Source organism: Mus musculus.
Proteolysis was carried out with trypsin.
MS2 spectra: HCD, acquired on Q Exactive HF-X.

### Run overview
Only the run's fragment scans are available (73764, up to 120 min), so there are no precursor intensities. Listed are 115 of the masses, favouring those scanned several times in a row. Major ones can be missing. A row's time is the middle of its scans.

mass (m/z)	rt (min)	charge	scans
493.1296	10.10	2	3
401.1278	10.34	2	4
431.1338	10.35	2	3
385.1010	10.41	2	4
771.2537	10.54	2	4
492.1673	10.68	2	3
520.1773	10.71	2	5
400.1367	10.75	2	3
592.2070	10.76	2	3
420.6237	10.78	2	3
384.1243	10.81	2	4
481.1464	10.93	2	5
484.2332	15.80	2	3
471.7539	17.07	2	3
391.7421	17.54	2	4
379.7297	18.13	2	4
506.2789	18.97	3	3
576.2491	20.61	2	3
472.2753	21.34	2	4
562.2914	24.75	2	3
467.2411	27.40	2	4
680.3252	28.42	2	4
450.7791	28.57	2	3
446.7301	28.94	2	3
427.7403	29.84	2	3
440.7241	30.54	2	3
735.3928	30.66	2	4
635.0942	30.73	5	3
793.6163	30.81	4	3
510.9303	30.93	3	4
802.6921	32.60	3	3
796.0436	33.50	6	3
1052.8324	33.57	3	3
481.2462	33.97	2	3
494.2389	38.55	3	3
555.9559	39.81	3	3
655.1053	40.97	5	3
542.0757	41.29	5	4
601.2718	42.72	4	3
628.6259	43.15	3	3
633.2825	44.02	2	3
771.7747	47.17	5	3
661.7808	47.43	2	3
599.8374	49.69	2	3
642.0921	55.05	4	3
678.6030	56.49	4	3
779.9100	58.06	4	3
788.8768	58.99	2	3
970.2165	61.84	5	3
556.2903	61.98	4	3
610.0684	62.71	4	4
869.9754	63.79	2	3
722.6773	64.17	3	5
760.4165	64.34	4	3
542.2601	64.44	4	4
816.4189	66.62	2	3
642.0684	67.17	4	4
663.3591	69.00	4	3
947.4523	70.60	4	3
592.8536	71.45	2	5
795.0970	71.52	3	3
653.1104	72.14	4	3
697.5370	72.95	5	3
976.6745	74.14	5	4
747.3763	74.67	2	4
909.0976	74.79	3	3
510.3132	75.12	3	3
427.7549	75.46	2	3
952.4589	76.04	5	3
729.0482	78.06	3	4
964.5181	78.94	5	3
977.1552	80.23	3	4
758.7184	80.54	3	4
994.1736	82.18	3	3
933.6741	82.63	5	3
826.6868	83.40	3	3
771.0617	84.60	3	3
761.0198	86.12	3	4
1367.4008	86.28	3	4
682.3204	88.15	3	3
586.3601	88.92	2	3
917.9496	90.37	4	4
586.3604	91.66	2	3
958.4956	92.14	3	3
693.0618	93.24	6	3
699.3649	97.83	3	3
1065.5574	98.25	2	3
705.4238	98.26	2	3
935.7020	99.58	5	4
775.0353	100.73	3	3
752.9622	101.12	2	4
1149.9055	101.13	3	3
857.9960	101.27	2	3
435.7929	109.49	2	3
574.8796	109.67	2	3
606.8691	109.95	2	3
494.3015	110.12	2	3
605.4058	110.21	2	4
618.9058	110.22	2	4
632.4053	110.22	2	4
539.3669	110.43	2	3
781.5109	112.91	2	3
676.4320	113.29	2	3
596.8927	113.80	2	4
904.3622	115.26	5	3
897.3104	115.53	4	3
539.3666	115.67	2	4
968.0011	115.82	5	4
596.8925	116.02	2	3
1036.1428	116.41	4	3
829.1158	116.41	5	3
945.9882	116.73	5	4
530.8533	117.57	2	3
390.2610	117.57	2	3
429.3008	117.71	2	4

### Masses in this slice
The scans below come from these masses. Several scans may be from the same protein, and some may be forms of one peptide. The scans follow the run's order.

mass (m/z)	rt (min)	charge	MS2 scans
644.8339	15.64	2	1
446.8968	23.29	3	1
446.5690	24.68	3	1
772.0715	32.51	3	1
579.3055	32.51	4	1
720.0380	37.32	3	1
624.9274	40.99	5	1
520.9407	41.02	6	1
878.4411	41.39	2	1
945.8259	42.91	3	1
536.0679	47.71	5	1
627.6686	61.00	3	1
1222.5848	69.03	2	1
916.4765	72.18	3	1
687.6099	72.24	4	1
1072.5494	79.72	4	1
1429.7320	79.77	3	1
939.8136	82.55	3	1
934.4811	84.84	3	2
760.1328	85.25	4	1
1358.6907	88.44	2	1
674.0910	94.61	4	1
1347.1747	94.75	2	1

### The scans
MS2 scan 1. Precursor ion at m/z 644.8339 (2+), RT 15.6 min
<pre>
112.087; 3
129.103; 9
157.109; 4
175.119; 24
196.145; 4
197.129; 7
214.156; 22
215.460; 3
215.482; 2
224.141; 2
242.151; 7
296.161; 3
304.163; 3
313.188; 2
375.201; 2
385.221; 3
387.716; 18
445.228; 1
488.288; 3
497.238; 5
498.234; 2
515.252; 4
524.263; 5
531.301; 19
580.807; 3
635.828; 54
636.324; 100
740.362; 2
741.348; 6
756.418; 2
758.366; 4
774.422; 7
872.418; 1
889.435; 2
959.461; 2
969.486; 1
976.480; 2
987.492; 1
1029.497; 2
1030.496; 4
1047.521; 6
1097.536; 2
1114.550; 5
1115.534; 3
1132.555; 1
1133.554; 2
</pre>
Ions assigned:
- 175.119: y1
- 304.163: y2
- 531.301: y4
- 774.422: y6
- 387.716: y6++
- 445.228: y7++
- 976.480: y8
- 1047.521: y9
- 524.263: y9++
- 580.807: y10++
- 242.151: b2
- 313.188: b3
- 515.252: b5
- 758.366: b7
- 1114.550: b10
- 157.109: y1-H2O
- 756.418: y6-H2O
- 872.418: y7-NH3
- 959.461: y8-NH3
- 1029.497: y9-H2O
- 1030.496: y9-NH3
- 224.141: b2-H2O
- 296.161: b3-NH3
- 497.238: b5-H2O
- 740.362: b7-H2O
- 741.348: b7-NH3
- 1097.536: b10-NH3
- 214.156: a2
- 635.828: parent-H2O++
- 636.324: parent-NH3++
- 112.087: immonium R-NH3
Match: QIASDKDARER [98%]
Source protein: Nuclear receptor corepressor 1 (Ncor1, Q60974)

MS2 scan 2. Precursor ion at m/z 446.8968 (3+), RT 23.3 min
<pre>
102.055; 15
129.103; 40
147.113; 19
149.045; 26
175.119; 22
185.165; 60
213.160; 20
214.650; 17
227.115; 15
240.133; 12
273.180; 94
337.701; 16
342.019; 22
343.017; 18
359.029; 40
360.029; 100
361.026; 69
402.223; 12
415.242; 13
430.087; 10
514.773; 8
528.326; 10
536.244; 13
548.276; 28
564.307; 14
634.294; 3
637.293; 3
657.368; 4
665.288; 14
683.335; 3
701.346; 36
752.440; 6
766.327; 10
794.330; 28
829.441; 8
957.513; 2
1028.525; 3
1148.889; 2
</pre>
Ions assigned:
- 175.119: y1
- 273.180: y4++
- 337.701: y5++
- 402.223: y6++
- 548.276: y8++
- 536.244: b4
- 665.288: b5
- 794.330: b6
- 415.242: y3-NH3
- 528.326: y4-NH3
- 657.368: y5-NH3
- 227.115: b2-NH3
- 637.293: a5
- 102.055: immonium E
Match: SRYEEELRTR [99%]
Source protein: Nuclear receptor corepressor 1 (Ncor1, Q60974)

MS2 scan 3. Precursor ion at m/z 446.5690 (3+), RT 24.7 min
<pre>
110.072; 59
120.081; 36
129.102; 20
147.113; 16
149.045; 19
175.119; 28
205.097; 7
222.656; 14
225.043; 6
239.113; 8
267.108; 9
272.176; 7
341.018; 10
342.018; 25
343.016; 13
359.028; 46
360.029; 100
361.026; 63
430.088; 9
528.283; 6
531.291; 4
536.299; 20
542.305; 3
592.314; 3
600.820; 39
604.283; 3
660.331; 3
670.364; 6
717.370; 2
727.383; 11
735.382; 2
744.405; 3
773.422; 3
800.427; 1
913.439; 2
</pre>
Ions assigned:
- 175.119: y1
- 531.291: y4
- 660.331: y5
- 773.422: y6
- 536.299: y9++
- 600.820: y10++
- 267.108: b2
- 205.097: b4++
- 592.314: y10-NH3++
- 239.113: a2
- 110.072: immonium H
Match: HEAARLEENLR [99%]
Source protein: Nuclear receptor corepressor 1 (Ncor1, Q60974)

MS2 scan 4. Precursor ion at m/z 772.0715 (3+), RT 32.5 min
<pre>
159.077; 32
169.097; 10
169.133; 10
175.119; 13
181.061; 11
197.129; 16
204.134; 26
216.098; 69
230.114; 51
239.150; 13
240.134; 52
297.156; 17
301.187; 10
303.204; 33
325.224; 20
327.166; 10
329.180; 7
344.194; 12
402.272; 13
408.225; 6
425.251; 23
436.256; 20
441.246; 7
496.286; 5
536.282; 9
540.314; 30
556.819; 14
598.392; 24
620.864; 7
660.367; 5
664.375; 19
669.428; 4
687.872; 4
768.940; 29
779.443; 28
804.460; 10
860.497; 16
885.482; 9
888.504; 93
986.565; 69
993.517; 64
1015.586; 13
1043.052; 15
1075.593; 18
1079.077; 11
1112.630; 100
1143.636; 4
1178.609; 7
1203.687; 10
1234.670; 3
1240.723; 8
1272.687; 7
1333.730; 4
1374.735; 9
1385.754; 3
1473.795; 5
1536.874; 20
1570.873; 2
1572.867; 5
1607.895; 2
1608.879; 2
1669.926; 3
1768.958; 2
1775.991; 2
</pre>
Ions assigned:
- 175.119: y1
- 660.367: y5
- 1015.586: y8
- 1143.636: y9
- 1272.687: y10
- 885.482: y14++
- 993.517: y16++
- 1043.052: y17++
- 159.077: b2
- 230.114: b3
- 329.180: b4
- 301.187: a4
Match: SAAVSEQQQLEQKNLEVEKR [99%]
Source protein: Nuclear receptor corepressor 1 (Ncor1, Q60974)
Likely co-fragmented peptide: SQKPVPAAPAQKPGTSTAPVVVGK, charge 3, m/z 772.44; its peaks: y2 204.134, b2 216.098, y3 303.204, b3 344.194, y4 402.272, b4 441.246, b5 540.314, y6 598.392, y7 669.428, b8 779.443, b11 1075.593, y12 1112.630, b12 1203.687, y13 1240.723, y16 1536.874, y19 1775.991

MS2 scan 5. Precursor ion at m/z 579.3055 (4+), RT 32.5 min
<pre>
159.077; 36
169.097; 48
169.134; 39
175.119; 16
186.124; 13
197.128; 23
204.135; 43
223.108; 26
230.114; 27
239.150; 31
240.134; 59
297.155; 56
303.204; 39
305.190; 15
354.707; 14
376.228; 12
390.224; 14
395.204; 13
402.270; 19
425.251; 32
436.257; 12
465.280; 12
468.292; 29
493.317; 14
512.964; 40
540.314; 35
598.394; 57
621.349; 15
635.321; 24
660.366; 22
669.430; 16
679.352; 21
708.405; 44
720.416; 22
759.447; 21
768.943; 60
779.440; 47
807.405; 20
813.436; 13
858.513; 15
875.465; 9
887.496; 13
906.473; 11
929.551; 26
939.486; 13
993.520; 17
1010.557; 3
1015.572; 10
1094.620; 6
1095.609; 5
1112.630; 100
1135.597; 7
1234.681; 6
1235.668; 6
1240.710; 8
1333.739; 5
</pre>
Same neutral mass as scan 4, in a different charge state and at about the same time. The peaks in common include scan 4's b2, b3, y1, y5 and y16++.
Ions assigned:
- 175.119: y1
- 660.366: y5
- 887.496: y7
- 993.520: y16++
- 159.077: b2
- 230.114: b3
Match: SAAVSEQQQLEQKNLEVEKR [90%]
Source protein: Nuclear receptor corepressor 1 (Ncor1, Q60974)
Likely co-fragmented peptide: SQKPVPAAPAQKPGTSTAPVVVGK, charge 4, m/z 579.58; its peaks: y2 204.135, y3 303.204, y4 402.270, b5 540.314, y6 598.394, y7 669.430, b7 708.405, b8 779.440, y12 1112.630

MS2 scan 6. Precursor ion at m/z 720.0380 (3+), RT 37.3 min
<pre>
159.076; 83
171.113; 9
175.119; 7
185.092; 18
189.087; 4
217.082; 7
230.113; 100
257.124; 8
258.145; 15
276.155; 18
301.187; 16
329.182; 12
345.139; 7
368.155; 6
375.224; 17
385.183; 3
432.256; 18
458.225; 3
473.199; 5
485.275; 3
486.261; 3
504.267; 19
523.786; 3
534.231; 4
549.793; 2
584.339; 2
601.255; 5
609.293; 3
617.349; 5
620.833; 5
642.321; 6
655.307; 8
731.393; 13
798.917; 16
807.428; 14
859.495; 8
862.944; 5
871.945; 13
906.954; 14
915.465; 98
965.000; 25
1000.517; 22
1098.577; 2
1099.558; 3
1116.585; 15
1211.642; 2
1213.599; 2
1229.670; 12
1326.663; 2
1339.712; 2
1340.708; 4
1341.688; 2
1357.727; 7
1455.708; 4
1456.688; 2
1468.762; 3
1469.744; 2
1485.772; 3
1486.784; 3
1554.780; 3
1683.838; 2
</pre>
Relative to scan 4, this peptide measures about 156.10 Da lighter. Recurring here: that scan's b2, b3 and b4. Shifted by that mass, divided by the ion's charge: that scan's y5 to 504.267 (y4 here), y8 to 859.495 (y7 here), y10 to 1116.585 (y9 here), y14++ to 807.428 (y13++ here), y16++ to 915.465 (y15++ here).
Ions assigned:
- 276.155: y2
- 375.224: y3
- 504.267: y4
- 617.349: y5
- 731.393: y6
- 859.495: y7
- 1116.585: y9
- 1229.670: y10
- 1357.727: y11
- 807.428: y13++
- 871.945: y14++
- 915.465: y15++
- 965.000: y16++
- 1000.517: y17++
- 159.076: b2
- 230.113: b3
- 329.182: b4
- 258.145: y2-H2O
- 486.261: y4-H2O
- 485.275: y8-H2O++
- 1098.577: y9-H2O
- 1099.558: y9-NH3
- 549.793: y9-H2O++
- 1339.712: y11-H2O
- 1340.708: y11-NH3
- 1468.762: y12-NH3
- 798.917: y13-NH3++
- 862.944: y14-H2O++
- 906.954: y15-NH3++
- 655.307: b7-H2O
- 301.187: a4
- 171.113: internal AV
- 189.087: internal SE-CO
- 217.082: internal SE
- 257.124: internal QQ
- 345.139: internal SEQ
- 385.183: internal QQQ
- 473.199: internal SEQQ
Match: SAAVSEQQQLEQKNLEVEK [99%]
Source protein: Nuclear receptor corepressor 1 (Ncor1, Q60974)

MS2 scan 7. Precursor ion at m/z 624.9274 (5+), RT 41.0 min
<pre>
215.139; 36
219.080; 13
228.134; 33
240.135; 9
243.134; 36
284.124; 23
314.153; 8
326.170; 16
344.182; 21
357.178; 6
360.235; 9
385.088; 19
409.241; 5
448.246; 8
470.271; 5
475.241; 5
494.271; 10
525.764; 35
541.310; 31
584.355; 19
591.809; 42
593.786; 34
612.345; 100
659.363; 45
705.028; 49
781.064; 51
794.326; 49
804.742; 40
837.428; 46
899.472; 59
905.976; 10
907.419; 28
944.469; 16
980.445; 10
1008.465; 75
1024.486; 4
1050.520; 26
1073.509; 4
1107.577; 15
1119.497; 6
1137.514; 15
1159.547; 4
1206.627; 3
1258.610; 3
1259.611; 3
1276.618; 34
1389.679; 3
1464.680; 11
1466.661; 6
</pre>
Ions assigned:
- 494.271: y4
- 591.809: y11++
- 705.028: y19+++
- 781.064: y21+++
- 804.742: y22+++
- 470.271: b4
- 541.310: b5
- 612.345: b6
- 905.976: b17++
- 584.355: a6
- 240.135: internal AAP
- 284.124: internal PAD
Match: ERIAAAPADLYLRPGSEQPGRPGSHGYVR [90%]
Source protein: Nuclear receptor corepressor 1 (Ncor1, Q60974)

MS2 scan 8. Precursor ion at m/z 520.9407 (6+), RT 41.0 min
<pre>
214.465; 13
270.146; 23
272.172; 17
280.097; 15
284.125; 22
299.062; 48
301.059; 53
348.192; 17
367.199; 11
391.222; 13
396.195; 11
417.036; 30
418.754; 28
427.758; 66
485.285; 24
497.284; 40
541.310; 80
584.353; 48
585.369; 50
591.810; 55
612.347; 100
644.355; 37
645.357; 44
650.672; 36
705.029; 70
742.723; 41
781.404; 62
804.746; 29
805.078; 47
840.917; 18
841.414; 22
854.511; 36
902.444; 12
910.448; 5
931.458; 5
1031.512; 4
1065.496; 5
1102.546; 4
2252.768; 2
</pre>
The same neutral mass as scan 7, at another charge and at about the same time. The peaks in common include that scan's b5, b6, y11++, y19+++ and y22+++.
Ions assigned:
- 591.810: y11++
- 840.917: y16++
- 650.672: y18+++
- 705.029: y19+++
- 742.723: y20+++
- 804.746: y22+++
- 541.310: b5
- 612.347: b6
- 910.448: y17-NH3++
- 584.353: a6
- 284.125: internal PAD
- 805.078: y22+++ 13C
- 841.414: y16++ 13C
Match: ERIAAAPADLYLRPGSEQPGRPGSHGYVR [90%]
Source protein: Nuclear receptor corepressor 1 (Ncor1, Q60974)

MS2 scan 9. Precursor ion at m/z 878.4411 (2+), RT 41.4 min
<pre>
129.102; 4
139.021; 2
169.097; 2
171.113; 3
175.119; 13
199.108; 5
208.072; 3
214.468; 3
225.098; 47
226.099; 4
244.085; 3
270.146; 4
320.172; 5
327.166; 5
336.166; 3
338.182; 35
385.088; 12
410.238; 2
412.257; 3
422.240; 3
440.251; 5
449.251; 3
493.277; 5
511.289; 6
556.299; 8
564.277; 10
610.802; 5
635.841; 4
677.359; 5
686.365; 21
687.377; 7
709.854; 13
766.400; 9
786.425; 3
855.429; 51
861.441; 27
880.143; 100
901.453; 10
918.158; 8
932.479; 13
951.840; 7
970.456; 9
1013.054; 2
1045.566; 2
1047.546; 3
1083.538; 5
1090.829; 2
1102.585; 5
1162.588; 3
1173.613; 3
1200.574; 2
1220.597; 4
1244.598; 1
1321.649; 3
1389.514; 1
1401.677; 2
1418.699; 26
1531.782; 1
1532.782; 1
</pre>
Ions assigned:
- 175.119: y1
- 556.299: y4
- 855.429: y7
- 970.456: y8
- 1083.538: y9
- 1220.597: y10
- 610.802: y10++
- 1321.649: y11
- 1418.699: y12
- 709.854: y12++
- 1531.782: y13
- 766.400: y13++
- 225.098: b2
- 338.182: b3
- 786.425: b7
- 901.453: b8
- 1200.574: b11
- 1401.677: y12-NH3
- 320.172: b3-H2O
- 169.097: internal PA
- 171.113: internal PT-CO
- 199.108: internal PT
- 336.166: internal PTH
- 449.251: internal HLPT
- 564.277: internal PTHLD
- 1532.782: y13 13C
Match: SHLPTHLDPAMPFHR [99%]
Source protein: Nuclear receptor corepressor 1 (Ncor1, Q60974)

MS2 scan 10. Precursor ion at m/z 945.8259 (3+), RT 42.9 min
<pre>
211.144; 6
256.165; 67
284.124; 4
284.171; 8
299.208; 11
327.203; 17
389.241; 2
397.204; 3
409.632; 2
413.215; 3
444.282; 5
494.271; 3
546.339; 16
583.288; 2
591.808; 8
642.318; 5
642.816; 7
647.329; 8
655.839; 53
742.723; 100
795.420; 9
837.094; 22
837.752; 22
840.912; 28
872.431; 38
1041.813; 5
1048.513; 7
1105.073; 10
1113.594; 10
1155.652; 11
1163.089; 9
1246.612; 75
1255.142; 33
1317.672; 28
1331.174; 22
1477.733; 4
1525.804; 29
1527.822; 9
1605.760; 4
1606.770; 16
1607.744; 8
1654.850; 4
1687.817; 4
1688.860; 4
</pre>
Against scan 8, the neutral mass is about 285.14 Da lighter. The peaks in common include that scan's y11++ and y16++. Shifted by that mass: that scan's b5 to 256.165 (b3 here), b6 to 327.203 (b4 here).
Ions assigned:
- 494.271: y4
- 872.431: y8
- 591.808: y11++
- 655.839: y12++
- 840.912: y16++
- 1113.594: y20++
- 1255.142: y23++
- 256.165: b3
- 327.203: b4
- 1155.652: b11
- 1525.804: b15
- 1331.174: b26++
- 583.288: y11-NH3++
- 647.329: y12-NH3++
- 1048.513: y19-NH3++
- 1105.073: y20-NH3++
- 1246.612: y23-NH3++
- 1317.672: y25-NH3++
- 1163.089: b23-NH3++
- 299.208: a4
- 284.124: internal PAD
- 546.339: internal LYLR
Match: IAAAPADLYLRPGSEQPGRPGSHGYVR [90%]
Source protein: Nuclear receptor corepressor 1 (Ncor1, Q60974)

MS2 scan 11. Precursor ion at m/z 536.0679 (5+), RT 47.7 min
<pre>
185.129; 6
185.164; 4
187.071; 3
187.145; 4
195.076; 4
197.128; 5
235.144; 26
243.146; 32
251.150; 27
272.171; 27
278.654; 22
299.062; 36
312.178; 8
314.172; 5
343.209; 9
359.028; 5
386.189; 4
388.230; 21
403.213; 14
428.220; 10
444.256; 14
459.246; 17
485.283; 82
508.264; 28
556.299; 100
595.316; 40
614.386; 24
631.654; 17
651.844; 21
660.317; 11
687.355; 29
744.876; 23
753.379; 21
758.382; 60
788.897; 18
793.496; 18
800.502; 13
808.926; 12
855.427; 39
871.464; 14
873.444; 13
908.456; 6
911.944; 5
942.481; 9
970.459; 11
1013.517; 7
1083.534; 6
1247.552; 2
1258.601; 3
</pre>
Relative to scan 9, the neutral mass is about 920.44 Da heavier. Shared peaks include scan 9's y4, y7, y8 and y9. Moved by the same mass: that scan's b3 to 1258.601 (b12 here).
Ions assigned:
- 312.178: y2
- 459.246: y3
- 556.299: y4
- 278.654: y4++
- 758.382: y6
- 855.427: y7
- 428.220: y7++
- 970.459: y8
- 1083.534: y9
- 1258.601: b12
Match: SSAAGEVYRSHLPTHLDPAMPFHR [90%]
Source protein: Nuclear receptor corepressor 1 (Ncor1, Q60974)

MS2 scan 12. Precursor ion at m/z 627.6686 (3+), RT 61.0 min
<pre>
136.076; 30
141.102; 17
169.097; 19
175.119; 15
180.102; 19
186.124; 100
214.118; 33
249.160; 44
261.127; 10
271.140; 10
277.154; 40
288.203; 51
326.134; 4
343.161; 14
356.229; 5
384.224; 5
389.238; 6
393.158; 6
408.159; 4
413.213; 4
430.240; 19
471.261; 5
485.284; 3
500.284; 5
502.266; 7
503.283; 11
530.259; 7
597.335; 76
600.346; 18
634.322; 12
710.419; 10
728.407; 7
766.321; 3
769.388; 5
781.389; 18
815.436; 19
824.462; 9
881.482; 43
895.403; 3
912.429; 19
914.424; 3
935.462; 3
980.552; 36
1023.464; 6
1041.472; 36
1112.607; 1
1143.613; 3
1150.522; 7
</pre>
Ions assigned:
- 175.119: y1
- 430.240: y4
- 600.346: y6
- 728.407: y7
- 815.436: y8
- 1112.607: y11
- 261.127: b2
- 471.261: b4
- 769.388: b8
- 413.213: y4-NH3
- 935.462: b10-H2O
Match: IM[Oxidation]PLPSGGPSISQGLPASR [90%]
Source protein: Nuclear receptor corepressor 1 (Ncor1, Q60974)
Likely co-fragmented peptide: NVEMFMNIEK, charge 2, m/z 627.80; its peaks: b2 214.118, b3 343.161, y3 389.238, y4 503.283, y5 634.322, y6 781.389, y7 912.429, y8 1041.472

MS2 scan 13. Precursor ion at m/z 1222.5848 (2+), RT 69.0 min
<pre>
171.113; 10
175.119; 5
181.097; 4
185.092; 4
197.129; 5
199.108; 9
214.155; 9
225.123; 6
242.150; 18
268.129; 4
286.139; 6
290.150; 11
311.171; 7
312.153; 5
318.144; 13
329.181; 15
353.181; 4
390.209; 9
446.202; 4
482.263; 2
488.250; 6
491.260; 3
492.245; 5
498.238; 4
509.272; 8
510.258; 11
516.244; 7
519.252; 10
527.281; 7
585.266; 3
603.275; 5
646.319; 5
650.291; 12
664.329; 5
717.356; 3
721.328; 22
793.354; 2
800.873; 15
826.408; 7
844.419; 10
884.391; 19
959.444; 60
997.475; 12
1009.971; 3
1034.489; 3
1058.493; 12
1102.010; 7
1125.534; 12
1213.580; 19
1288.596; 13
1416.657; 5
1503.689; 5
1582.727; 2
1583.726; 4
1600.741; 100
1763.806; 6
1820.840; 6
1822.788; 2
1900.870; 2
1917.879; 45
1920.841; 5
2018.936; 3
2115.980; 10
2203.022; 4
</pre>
Ions assigned:
- 175.119: y1
- 390.209: y3
- 519.252: y4
- 650.291: y5
- 721.328: y6
- 884.391: y7
- 997.475: y8
- 1125.534: y9
- 1288.596: y10
- 1416.657: y11
- 1503.689: y12
- 1600.741: y13
- 800.873: y13++
- 1763.806: y14
- 1820.840: y15
- 1917.879: y16
- 959.444: y16++
- 2018.936: y17
- 1009.971: y17++
- 2115.980: y18
- 1058.493: y18++
- 2203.022: y19
- 1102.010: y19++
- 242.150: b2
- 329.181: b3
- 527.281: b5
- 844.419: b8
- 1582.727: y13-H2O
- 1583.726: y13-NH3
- 225.123: b2-NH3
- 311.171: b3-H2O
- 312.153: b3-NH3
- 509.272: b5-H2O
- 510.258: b5-NH3
- 664.329: b7-NH3
- 826.408: b8-H2O
- 214.155: a2
- 1213.580: parent-H2O++
- 171.113: internal PT-CO
- 181.097: internal PT-H2O
- 185.092: internal SP
- 199.108: internal PT
- 268.129: internal SPT-H2O
- 286.139: internal SPT
- 318.144: internal PGY
- 353.181: internal PTPG
- 516.244: internal PTPGY
- 717.356: internal PSQYQL
Match: QLSPTPGYPSQYQLYAMENTR [99%]
Source protein: Nuclear receptor corepressor 1 (Ncor1, Q60974)

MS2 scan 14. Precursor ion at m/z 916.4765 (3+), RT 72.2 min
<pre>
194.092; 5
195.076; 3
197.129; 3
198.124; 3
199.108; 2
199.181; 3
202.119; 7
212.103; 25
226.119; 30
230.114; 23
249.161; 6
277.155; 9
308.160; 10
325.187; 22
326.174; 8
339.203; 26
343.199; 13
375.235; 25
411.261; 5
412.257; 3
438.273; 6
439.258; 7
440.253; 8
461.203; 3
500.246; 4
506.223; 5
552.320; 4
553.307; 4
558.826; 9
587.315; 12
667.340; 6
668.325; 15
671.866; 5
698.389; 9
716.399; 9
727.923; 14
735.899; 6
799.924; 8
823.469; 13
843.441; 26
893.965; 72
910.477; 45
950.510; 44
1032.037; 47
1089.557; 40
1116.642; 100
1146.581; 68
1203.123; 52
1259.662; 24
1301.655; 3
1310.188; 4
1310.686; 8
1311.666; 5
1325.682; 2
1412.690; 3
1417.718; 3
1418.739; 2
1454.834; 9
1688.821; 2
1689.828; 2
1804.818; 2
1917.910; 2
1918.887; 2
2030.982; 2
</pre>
Ions assigned:
- 375.235: y3
- 587.315: y5
- 671.866: y11++
- 735.899: y12++
- 799.924: y13++
- 843.441: y14++
- 893.965: y15++
- 950.510: y16++
- 1032.037: y17++
- 1089.557: y18++
- 1146.581: y19++
- 1203.123: y20++
- 1259.662: y21++
- 1310.188: y22++
- 230.114: b2
- 343.199: b3
- 1325.682: y11-NH3
- 1301.655: y22-NH3++
- 212.103: b2-H2O
- 325.187: b3-H2O
- 326.174: b3-NH3
- 438.273: b4-H2O
- 439.258: b4-NH3
- 552.320: b5-H2O
- 553.307: b5-NH3
- 667.340: b6-H2O
- 668.325: b6-NH3
- 202.119: a2
- 910.477: parent-H2O+++
- 249.161: internal YI-CO
- 277.155: internal YI
- 506.223: internal LNDY
- 1310.686: y22++ 13C
Match: QTILNDYITSQQMQVNLR[Methyl]PDVTR [80%]
Source protein: Nuclear receptor corepressor 1 (Ncor1, Q60974), if the peptide is right

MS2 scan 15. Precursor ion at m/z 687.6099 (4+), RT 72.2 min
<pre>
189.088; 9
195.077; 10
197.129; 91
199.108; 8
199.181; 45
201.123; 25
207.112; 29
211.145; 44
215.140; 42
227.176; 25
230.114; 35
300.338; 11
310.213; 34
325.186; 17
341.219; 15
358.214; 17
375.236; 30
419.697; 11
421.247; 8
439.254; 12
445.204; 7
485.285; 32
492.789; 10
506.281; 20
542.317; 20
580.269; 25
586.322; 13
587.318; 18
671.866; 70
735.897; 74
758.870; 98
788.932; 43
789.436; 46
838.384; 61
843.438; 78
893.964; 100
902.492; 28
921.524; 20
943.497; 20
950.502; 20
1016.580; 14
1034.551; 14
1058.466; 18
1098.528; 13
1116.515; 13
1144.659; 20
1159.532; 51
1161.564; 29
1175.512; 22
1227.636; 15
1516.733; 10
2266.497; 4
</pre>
Ions assigned:
- 375.236: y3
- 587.318: y5
- 492.789: y8++
- 542.317: y9++
- 671.866: y11++
- 735.897: y12++
- 843.438: y14++
- 893.964: y15++
- 950.502: y16++
- 230.114: b2
- 358.214: y3-NH3
- 325.186: b3-H2O
- 439.254: b4-NH3
- 943.497: b8-H2O
- 1227.636: b21-H2O++
- 341.219: internal ILN
- 445.204: internal TSQQ
Match: QTILNDYITSQQMQVNLR[Methyl]PDVTR [35%]
Source protein: Nuclear receptor corepressor 1 (Ncor1, Q60974), if the peptide is right

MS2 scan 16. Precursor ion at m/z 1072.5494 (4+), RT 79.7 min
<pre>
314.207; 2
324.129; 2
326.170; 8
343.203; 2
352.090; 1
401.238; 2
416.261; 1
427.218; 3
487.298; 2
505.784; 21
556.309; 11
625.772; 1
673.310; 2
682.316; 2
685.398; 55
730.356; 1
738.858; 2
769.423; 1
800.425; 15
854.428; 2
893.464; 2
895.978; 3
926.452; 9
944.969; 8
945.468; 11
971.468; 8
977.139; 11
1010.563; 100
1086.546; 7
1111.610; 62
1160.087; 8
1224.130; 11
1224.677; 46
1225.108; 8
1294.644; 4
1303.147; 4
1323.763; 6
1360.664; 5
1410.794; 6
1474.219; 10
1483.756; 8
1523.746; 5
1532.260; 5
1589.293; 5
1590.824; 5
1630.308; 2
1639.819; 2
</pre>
Ions assigned:
- 416.261: y3
- 487.298: y4
- 685.398: y6
- 343.203: y6++
- 800.425: y7
- 1010.563: y9
- 505.784: y9++
- 1111.610: y10
- 556.309: y10++
- 1323.763: y12
- 1410.794: y13
- 352.090: b3
- 625.772: b11++
- 682.316: b12++
- 738.858: b13++
- 944.969: b16++
- 1086.546: b19++
- 1160.087: b20++
- 1303.147: b23++
- 1532.260: b28++
- 673.310: b12-H2O++
- 895.978: b16-H3PO4++
- 1523.746: b28-NH3++
- 1630.308: b30-H2O++
- 314.207: internal VIT
- 326.170: internal PLD
- 401.238: internal TSVI
- 427.218: internal TPLD
- 945.468: b16++ 13C
Match: SPS[Phospho]PSVRTQETILQQRPSVFQGTNGTSVITPLDPTAQLR [45%] or S[Phospho]PSPSVRTQETILQQRPSVFQGTNGTSVITPLDPTAQLR [40%]
The site of the modification is ambiguous.
Source protein: Nuclear receptor corepressor 1 (Ncor1, Q60974)

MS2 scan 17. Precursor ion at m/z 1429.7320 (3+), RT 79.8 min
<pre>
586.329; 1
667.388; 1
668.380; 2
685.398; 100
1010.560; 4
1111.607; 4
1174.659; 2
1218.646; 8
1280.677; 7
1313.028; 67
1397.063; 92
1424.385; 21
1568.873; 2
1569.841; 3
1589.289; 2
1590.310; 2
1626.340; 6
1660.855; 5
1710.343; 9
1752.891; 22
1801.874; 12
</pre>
Ions assigned:
- 685.398: y6
- 1010.560: y9
- 1111.607: y10
- 1568.873: y15
- 1569.841: y29++
- 1801.874: b33++
- 667.388: y6-H2O
- 1590.310: b30-H3PO4++
- 1752.891: b33-H3PO4++
- 1397.063: parent-H3PO4+++
Match: SPS[Phospho]PSVRTQETILQQRPSVFQGTNGTSVITPLDPTAQLR [25%] or S[Phospho]PSPSVRTQETILQQRPSVFQGTNGTSVITPLDPTAQLR [20%] or SPSPS[Phospho]VRTQETILQQRPSVFQGTNGTSVITPLDPTAQLR [5%]
The site of the modification is ambiguous.
Source protein: Nuclear receptor corepressor 1 (Ncor1, Q60974), if the peptide is right

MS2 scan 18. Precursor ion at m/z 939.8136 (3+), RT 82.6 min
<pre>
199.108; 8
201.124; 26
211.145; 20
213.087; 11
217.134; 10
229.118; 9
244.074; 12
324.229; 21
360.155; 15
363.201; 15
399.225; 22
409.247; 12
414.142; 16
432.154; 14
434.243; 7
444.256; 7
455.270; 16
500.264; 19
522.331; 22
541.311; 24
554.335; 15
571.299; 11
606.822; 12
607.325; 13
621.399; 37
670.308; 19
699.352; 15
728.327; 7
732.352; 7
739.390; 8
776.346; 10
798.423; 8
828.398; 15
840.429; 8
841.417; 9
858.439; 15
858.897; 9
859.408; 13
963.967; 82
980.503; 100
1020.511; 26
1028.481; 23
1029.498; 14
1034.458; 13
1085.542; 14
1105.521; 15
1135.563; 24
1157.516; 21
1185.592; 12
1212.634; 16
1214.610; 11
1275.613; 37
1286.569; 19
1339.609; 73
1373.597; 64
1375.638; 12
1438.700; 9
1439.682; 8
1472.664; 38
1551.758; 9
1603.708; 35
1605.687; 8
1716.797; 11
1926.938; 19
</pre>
Ions assigned:
- 1034.458: y10
- 1339.609: y13
- 670.308: y13++
- 1551.758: y15
- 980.503: y19++
- 399.225: b4
- 858.439: b8
- 1275.613: y13-CH4SO
- 840.429: b8-H2O
- 841.417: b8-NH3
- 409.247: internal PPTI
- 522.331: internal PPTIL
- 621.399: internal PPTILV
Match: GIIDLTNMPPTILVPHAGGTSTPPM[Oxidation]DR [60%]
Source protein: Nuclear receptor corepressor 1 (Ncor1, Q60974), if the peptide is right
Likely co-fragmented peptide: ASCSTVTELPLLMVSEEAEEQAHSTR, charge 3, m/z 940.11; its peaks: y3 363.201, y5 571.299, y6 699.352, y7 828.398, y9 1028.481, y10 1157.516, y11 1286.569, y12 1373.597, y13 1472.664, y14 1603.708, y15 1716.797, y17 1926.938

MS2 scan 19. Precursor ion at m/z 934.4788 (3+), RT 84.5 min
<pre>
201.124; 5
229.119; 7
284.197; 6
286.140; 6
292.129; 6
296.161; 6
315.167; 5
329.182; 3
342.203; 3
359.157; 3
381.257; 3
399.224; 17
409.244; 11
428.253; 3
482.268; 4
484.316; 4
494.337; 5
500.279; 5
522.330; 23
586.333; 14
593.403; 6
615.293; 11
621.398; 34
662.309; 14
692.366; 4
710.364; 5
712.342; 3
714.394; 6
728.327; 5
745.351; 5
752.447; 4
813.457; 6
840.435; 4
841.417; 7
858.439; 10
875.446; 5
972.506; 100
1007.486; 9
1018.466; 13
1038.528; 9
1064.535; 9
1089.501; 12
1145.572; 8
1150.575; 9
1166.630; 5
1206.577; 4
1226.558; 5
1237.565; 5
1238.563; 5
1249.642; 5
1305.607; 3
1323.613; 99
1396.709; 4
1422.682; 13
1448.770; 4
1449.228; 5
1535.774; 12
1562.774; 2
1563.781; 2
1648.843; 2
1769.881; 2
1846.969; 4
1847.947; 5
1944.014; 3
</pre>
Ions assigned:
- 615.293: y5
- 1018.466: y10
- 1089.501: y11
- 1226.558: y12
- 1323.613: y13
- 662.309: y13++
- 1422.682: y14
- 1535.774: y15
- 1648.843: y16
- 875.446: y17++
- 1846.969: y18
- 1944.014: y19
- 972.506: y19++
- 1145.572: y22++
- 284.197: b3
- 399.224: b4
- 858.439: b8
- 1305.607: y13-H2O
- 840.435: b8-H2O
- 841.417: b8-NH3
- 1249.642: b12-NH3
- 201.124: internal ID-CO
- 229.119: internal ID
- 286.140: internal STP
- 296.161: internal PPT
- 329.182: internal LTN
- 342.203: internal IID
- 409.244: internal PPTI
- 522.330: internal PPTIL
- 621.398: internal PPTILV
Match: GIIDLTNMPPTILVPHAGGTSTPPMDR [99%]
Source protein: Nuclear receptor corepressor 1 (Ncor1, Q60974)

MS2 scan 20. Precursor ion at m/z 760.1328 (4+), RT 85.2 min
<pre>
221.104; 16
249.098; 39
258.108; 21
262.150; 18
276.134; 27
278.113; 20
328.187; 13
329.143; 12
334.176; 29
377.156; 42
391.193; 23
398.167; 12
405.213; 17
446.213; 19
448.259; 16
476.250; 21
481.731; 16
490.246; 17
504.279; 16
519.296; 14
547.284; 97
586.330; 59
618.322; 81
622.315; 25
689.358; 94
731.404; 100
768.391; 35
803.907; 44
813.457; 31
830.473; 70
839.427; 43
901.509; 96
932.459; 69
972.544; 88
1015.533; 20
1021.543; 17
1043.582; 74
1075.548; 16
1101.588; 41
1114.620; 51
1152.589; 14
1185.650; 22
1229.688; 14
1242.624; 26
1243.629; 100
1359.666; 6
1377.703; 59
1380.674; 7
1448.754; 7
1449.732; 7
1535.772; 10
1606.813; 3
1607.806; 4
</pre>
Ions assigned:
- 1021.543: y9
- 1152.589: y10
- 1377.703: y12
- 689.358: y12++
- 1448.754: y13
- 1535.772: y14
- 768.391: y14++
- 1606.813: y15
- 803.907: y15++
- 839.427: y16++
- 932.459: y18++
- 278.113: b2
- 1075.548: b11
- 258.108: internal AAD
- 328.187: internal LVD
- 329.143: internal AADA
- 1607.806: y15 13C
Match: YNTAADALAALVDAAASAPQMDVSKTKESK [90%]
Source protein: Nuclear receptor corepressor 1 (Ncor1, Q60974)
Likely co-fragmented peptide: GLYAAAAAVLAGVESR, charge 2, m/z 759.92; its peaks: y2 262.150, b3 334.176, y3 391.193, b4 405.213, b5 476.250, b6 547.284, b7 618.322, y7 731.404, y8 830.473, b10 901.509, b11 972.544, y11 1043.582, y12 1114.620

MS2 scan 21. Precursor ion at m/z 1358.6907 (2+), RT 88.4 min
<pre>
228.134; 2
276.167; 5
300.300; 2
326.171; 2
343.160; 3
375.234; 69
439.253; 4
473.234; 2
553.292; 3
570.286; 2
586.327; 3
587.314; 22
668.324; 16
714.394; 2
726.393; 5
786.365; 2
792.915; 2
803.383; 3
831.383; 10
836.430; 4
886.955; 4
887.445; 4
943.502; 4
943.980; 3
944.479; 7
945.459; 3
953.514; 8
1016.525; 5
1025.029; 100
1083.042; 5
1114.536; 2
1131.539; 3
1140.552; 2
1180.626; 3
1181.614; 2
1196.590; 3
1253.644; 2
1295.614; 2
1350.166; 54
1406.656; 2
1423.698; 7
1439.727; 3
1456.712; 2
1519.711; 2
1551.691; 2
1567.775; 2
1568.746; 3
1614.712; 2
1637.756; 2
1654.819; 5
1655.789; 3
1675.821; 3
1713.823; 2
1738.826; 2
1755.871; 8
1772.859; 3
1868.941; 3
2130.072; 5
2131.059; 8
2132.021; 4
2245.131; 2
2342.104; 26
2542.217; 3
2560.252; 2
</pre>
Ions assigned:
- 276.167: y2
- 375.234: y3
- 587.314: y5
- 792.915: y13++
- 836.430: y14++
- 886.955: y15++
- 943.502: y16++
- 1025.029: y17++
- 326.171: b3
- 439.253: b4
- 553.292: b5
- 668.324: b6
- 831.383: b7
- 944.479: b8
- 1519.711: b13
- 2130.072: b18
- 2342.104: b20
- 2542.217: b22
- 473.234: y4-NH3
- 570.286: y5-NH3
- 726.393: y6-NH3
- 953.514: y8-NH3
- 1180.626: y10-NH3
- 1439.727: y12-NH3
- 1567.775: y13-NH3
- 1654.819: y14-NH3
- 1755.871: y15-NH3
- 1868.941: y16-NH3
- 1016.525: y17-NH3++
- 1114.536: b10-H2O
- 1350.166: parent-NH3++
- 228.134: internal LN
- 343.160: internal LND
- 2131.059: b18 13C
Match: [Gln->pyro-Glu]-QTILNDYITSQQMQVNLRPDVTR [99%]
Source protein: Nuclear receptor corepressor 1 (Ncor1, Q60974)

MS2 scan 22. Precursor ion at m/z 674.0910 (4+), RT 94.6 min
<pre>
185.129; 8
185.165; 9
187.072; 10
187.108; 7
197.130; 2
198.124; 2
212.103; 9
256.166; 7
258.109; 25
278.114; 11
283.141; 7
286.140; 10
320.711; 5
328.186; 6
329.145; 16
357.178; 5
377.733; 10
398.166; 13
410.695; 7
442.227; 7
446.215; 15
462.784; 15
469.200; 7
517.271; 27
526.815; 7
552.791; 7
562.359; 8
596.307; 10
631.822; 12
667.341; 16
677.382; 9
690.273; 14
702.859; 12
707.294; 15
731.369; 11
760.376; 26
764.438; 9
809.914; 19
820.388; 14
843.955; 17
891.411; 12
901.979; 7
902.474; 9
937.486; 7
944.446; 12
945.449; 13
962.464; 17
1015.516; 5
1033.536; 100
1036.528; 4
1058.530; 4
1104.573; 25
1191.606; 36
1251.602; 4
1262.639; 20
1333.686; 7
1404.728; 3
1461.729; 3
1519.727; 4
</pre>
Relative to scan 20, this peptide measures about 344.17 Da lighter. Shared peaks include scan 20's b2. Shifted by that mass, divided by the ion's charge: that scan's y9 to 677.382 (y6 here), y12 to 1033.536 (y9 here), y12++ to 517.271 (y9++ here), y13 to 1104.573 (y10 here), y14 to 1191.606 (y11 here).
Ions assigned:
- 562.359: y5
- 677.382: y6
- 1033.536: y9
- 517.271: y9++
- 1104.573: y10
- 552.791: y10++
- 1191.606: y11
- 596.307: y11++
- 1262.639: y12
- 631.822: y12++
- 1333.686: y13
- 667.341: y13++
- 1404.728: y14
- 702.859: y14++
- 1519.727: y15
- 760.376: y15++
- 809.914: y16++
- 901.979: y18++
- 937.486: y19++
- 278.114: b2
- 707.294: b7
- 820.388: b8
- 891.411: b9
- 962.464: b10
- 1015.516: y9-H2O
- 690.273: b7-NH3
- 944.446: b10-H2O
- 945.449: b10-NH3
- 1058.530: b11-NH3
- 185.129: internal AL
- 187.072: internal AD
- 187.108: internal VS
- 256.166: internal ALA
- 258.109: internal AAD
- 286.140: internal VDA
- 328.186: internal LVD
- 329.145: internal AADA
- 357.178: internal VDAA
- 902.474: y18++ 13C
Match: YNTAADALAALVDAAASAPQMDVSKTK [99%]
Source protein: Nuclear receptor corepressor 1 (Ncor1, Q60974)

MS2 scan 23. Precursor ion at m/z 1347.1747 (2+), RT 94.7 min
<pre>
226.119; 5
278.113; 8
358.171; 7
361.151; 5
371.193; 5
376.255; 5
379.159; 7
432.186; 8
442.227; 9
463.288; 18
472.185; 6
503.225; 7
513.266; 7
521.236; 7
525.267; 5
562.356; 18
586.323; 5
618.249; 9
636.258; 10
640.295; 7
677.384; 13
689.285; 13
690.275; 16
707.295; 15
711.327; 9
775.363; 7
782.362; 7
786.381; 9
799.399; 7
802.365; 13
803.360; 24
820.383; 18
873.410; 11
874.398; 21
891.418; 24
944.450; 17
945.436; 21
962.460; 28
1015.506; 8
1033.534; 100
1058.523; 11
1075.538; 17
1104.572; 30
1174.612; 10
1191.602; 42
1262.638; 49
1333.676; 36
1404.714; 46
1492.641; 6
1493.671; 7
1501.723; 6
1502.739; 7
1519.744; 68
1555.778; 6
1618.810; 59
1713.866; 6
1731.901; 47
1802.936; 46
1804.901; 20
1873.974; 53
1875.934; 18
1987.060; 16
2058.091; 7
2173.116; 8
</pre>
Same neutral mass as scan 22, in a different charge state and at about the same time. Shared peaks include scan 22's y6, y9, y10, y11, y12, y13, y14 and y15.
Ions assigned:
- 376.255: y3
- 463.288: y4
- 562.356: y5
- 677.384: y6
- 1033.534: y9
- 1104.572: y10
- 1191.602: y11
- 1262.638: y12
- 1333.676: y13
- 1404.714: y14
- 1519.744: y15
- 1618.810: y16
- 1731.901: y17
- 1802.936: y18
- 1873.974: y19
- 1987.060: y20
- 2058.091: y21
- 2173.116: y22
- 278.113: b2
- 379.159: b3
- 521.236: b5
- 636.258: b6
- 707.295: b7
- 820.383: b8
- 891.418: b9
- 962.460: b10
- 1075.538: b11
- 1174.612: b12
- 1502.739: b16
- 1501.723: y15-H2O
- 1713.866: y17-H2O
- 361.151: b3-H2O
- 432.186: b4-H2O
- 503.225: b5-H2O
- 618.249: b6-H2O
- 689.285: b7-H2O
- 690.275: b7-NH3
- 802.365: b8-H2O
- 803.360: b8-NH3
- 873.410: b9-H2O
- 874.398: b9-NH3
- 944.450: b10-H2O
- 945.436: b10-NH3
- 1058.523: b11-NH3
- 226.119: internal PQ
- 358.171: internal NTAA
- 371.193: internal ADAL
- 472.185: internal PQMD
Match: YNTAADALAALVDAAASAPQMDVSKTK [99%]
Source protein: Nuclear receptor corepressor 1 (Ncor1, Q60974)

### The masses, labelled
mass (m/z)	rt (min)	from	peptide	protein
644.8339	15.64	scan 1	QIASDKDARER	Ncor1
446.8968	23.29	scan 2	SRYEEELRTR	Ncor1
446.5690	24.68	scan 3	HEAARLEENLR	Ncor1
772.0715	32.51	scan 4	SAAVSEQQQLEQKNLEVEKR	Ncor1
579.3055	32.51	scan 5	SAAVSEQQQLEQKNLEVEKR	Ncor1
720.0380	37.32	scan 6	SAAVSEQQQLEQKNLEVEK	Ncor1
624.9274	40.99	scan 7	ERIAAAPADLYLRPGSEQPGRPGSHGYVR	Ncor1
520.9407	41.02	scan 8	ERIAAAPADLYLRPGSEQPGRPGSHGYVR	Ncor1
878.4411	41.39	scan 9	SHLPTHLDPAMPFHR	Ncor1
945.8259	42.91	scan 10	IAAAPADLYLRPGSEQPGRPGSHGYVR	Ncor1
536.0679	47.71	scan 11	SSAAGEVYRSHLPTHLDPAMPFHR	Ncor1
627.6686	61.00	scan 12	IM[Oxidation]PLPSGGPSISQGLPASR	Ncor1
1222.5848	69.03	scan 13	QLSPTPGYPSQYQLYAMENTR	Ncor1
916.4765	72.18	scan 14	QTILNDYITSQQMQVNLR[Methyl]PDVTR (uncertain)	Ncor1, if the peptide is right
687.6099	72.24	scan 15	QTILNDYITSQQMQVNLR[Methyl]PDVTR (only a guess)	Ncor1, if the peptide is right
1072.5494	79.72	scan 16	SPS[Phospho]PSVRTQETILQQRPSVFQGTNGTSVITPLDPTAQLR (site uncertain)	Ncor1
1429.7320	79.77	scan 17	SPS[Phospho]PSVRTQETILQQRPSVFQGTNGTSVITPLDPTAQLR (only a guess)	Ncor1, if the peptide is right
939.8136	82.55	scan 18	GIIDLTNMPPTILVPHAGGTSTPPM[Oxidation]DR (uncertain)	Ncor1, if the peptide is right
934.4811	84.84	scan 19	GIIDLTNMPPTILVPHAGGTSTPPMDR	Ncor1
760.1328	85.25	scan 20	YNTAADALAALVDAAASAPQMDVSKTKESK	Ncor1
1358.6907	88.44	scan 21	[Gln->pyro-Glu]-QTILNDYITSQQMQVNLRPDVTR	Ncor1
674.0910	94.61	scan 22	YNTAADALAALVDAAASAPQMDVSKTK	Ncor1
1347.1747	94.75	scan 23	YNTAADALAALVDAAASAPQMDVSKTK	Ncor1

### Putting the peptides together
- Scans 1, 2, 3, 4, 5, 6, 7, 8, 9, 10, 11, 12, 13, 16, 19, 20, 21, 22 and 23: 16 peptides of Nuclear receptor corepressor 1 (Ncor1, Q60974). These scans cover residues 1560-1583, 1596-1639, 1657-1683, 1743-1870, 1873-1892, 1929-1938 and 1956-1966 of its 2453 residues. Scans 14, 15, 17 and 18 may belong here too.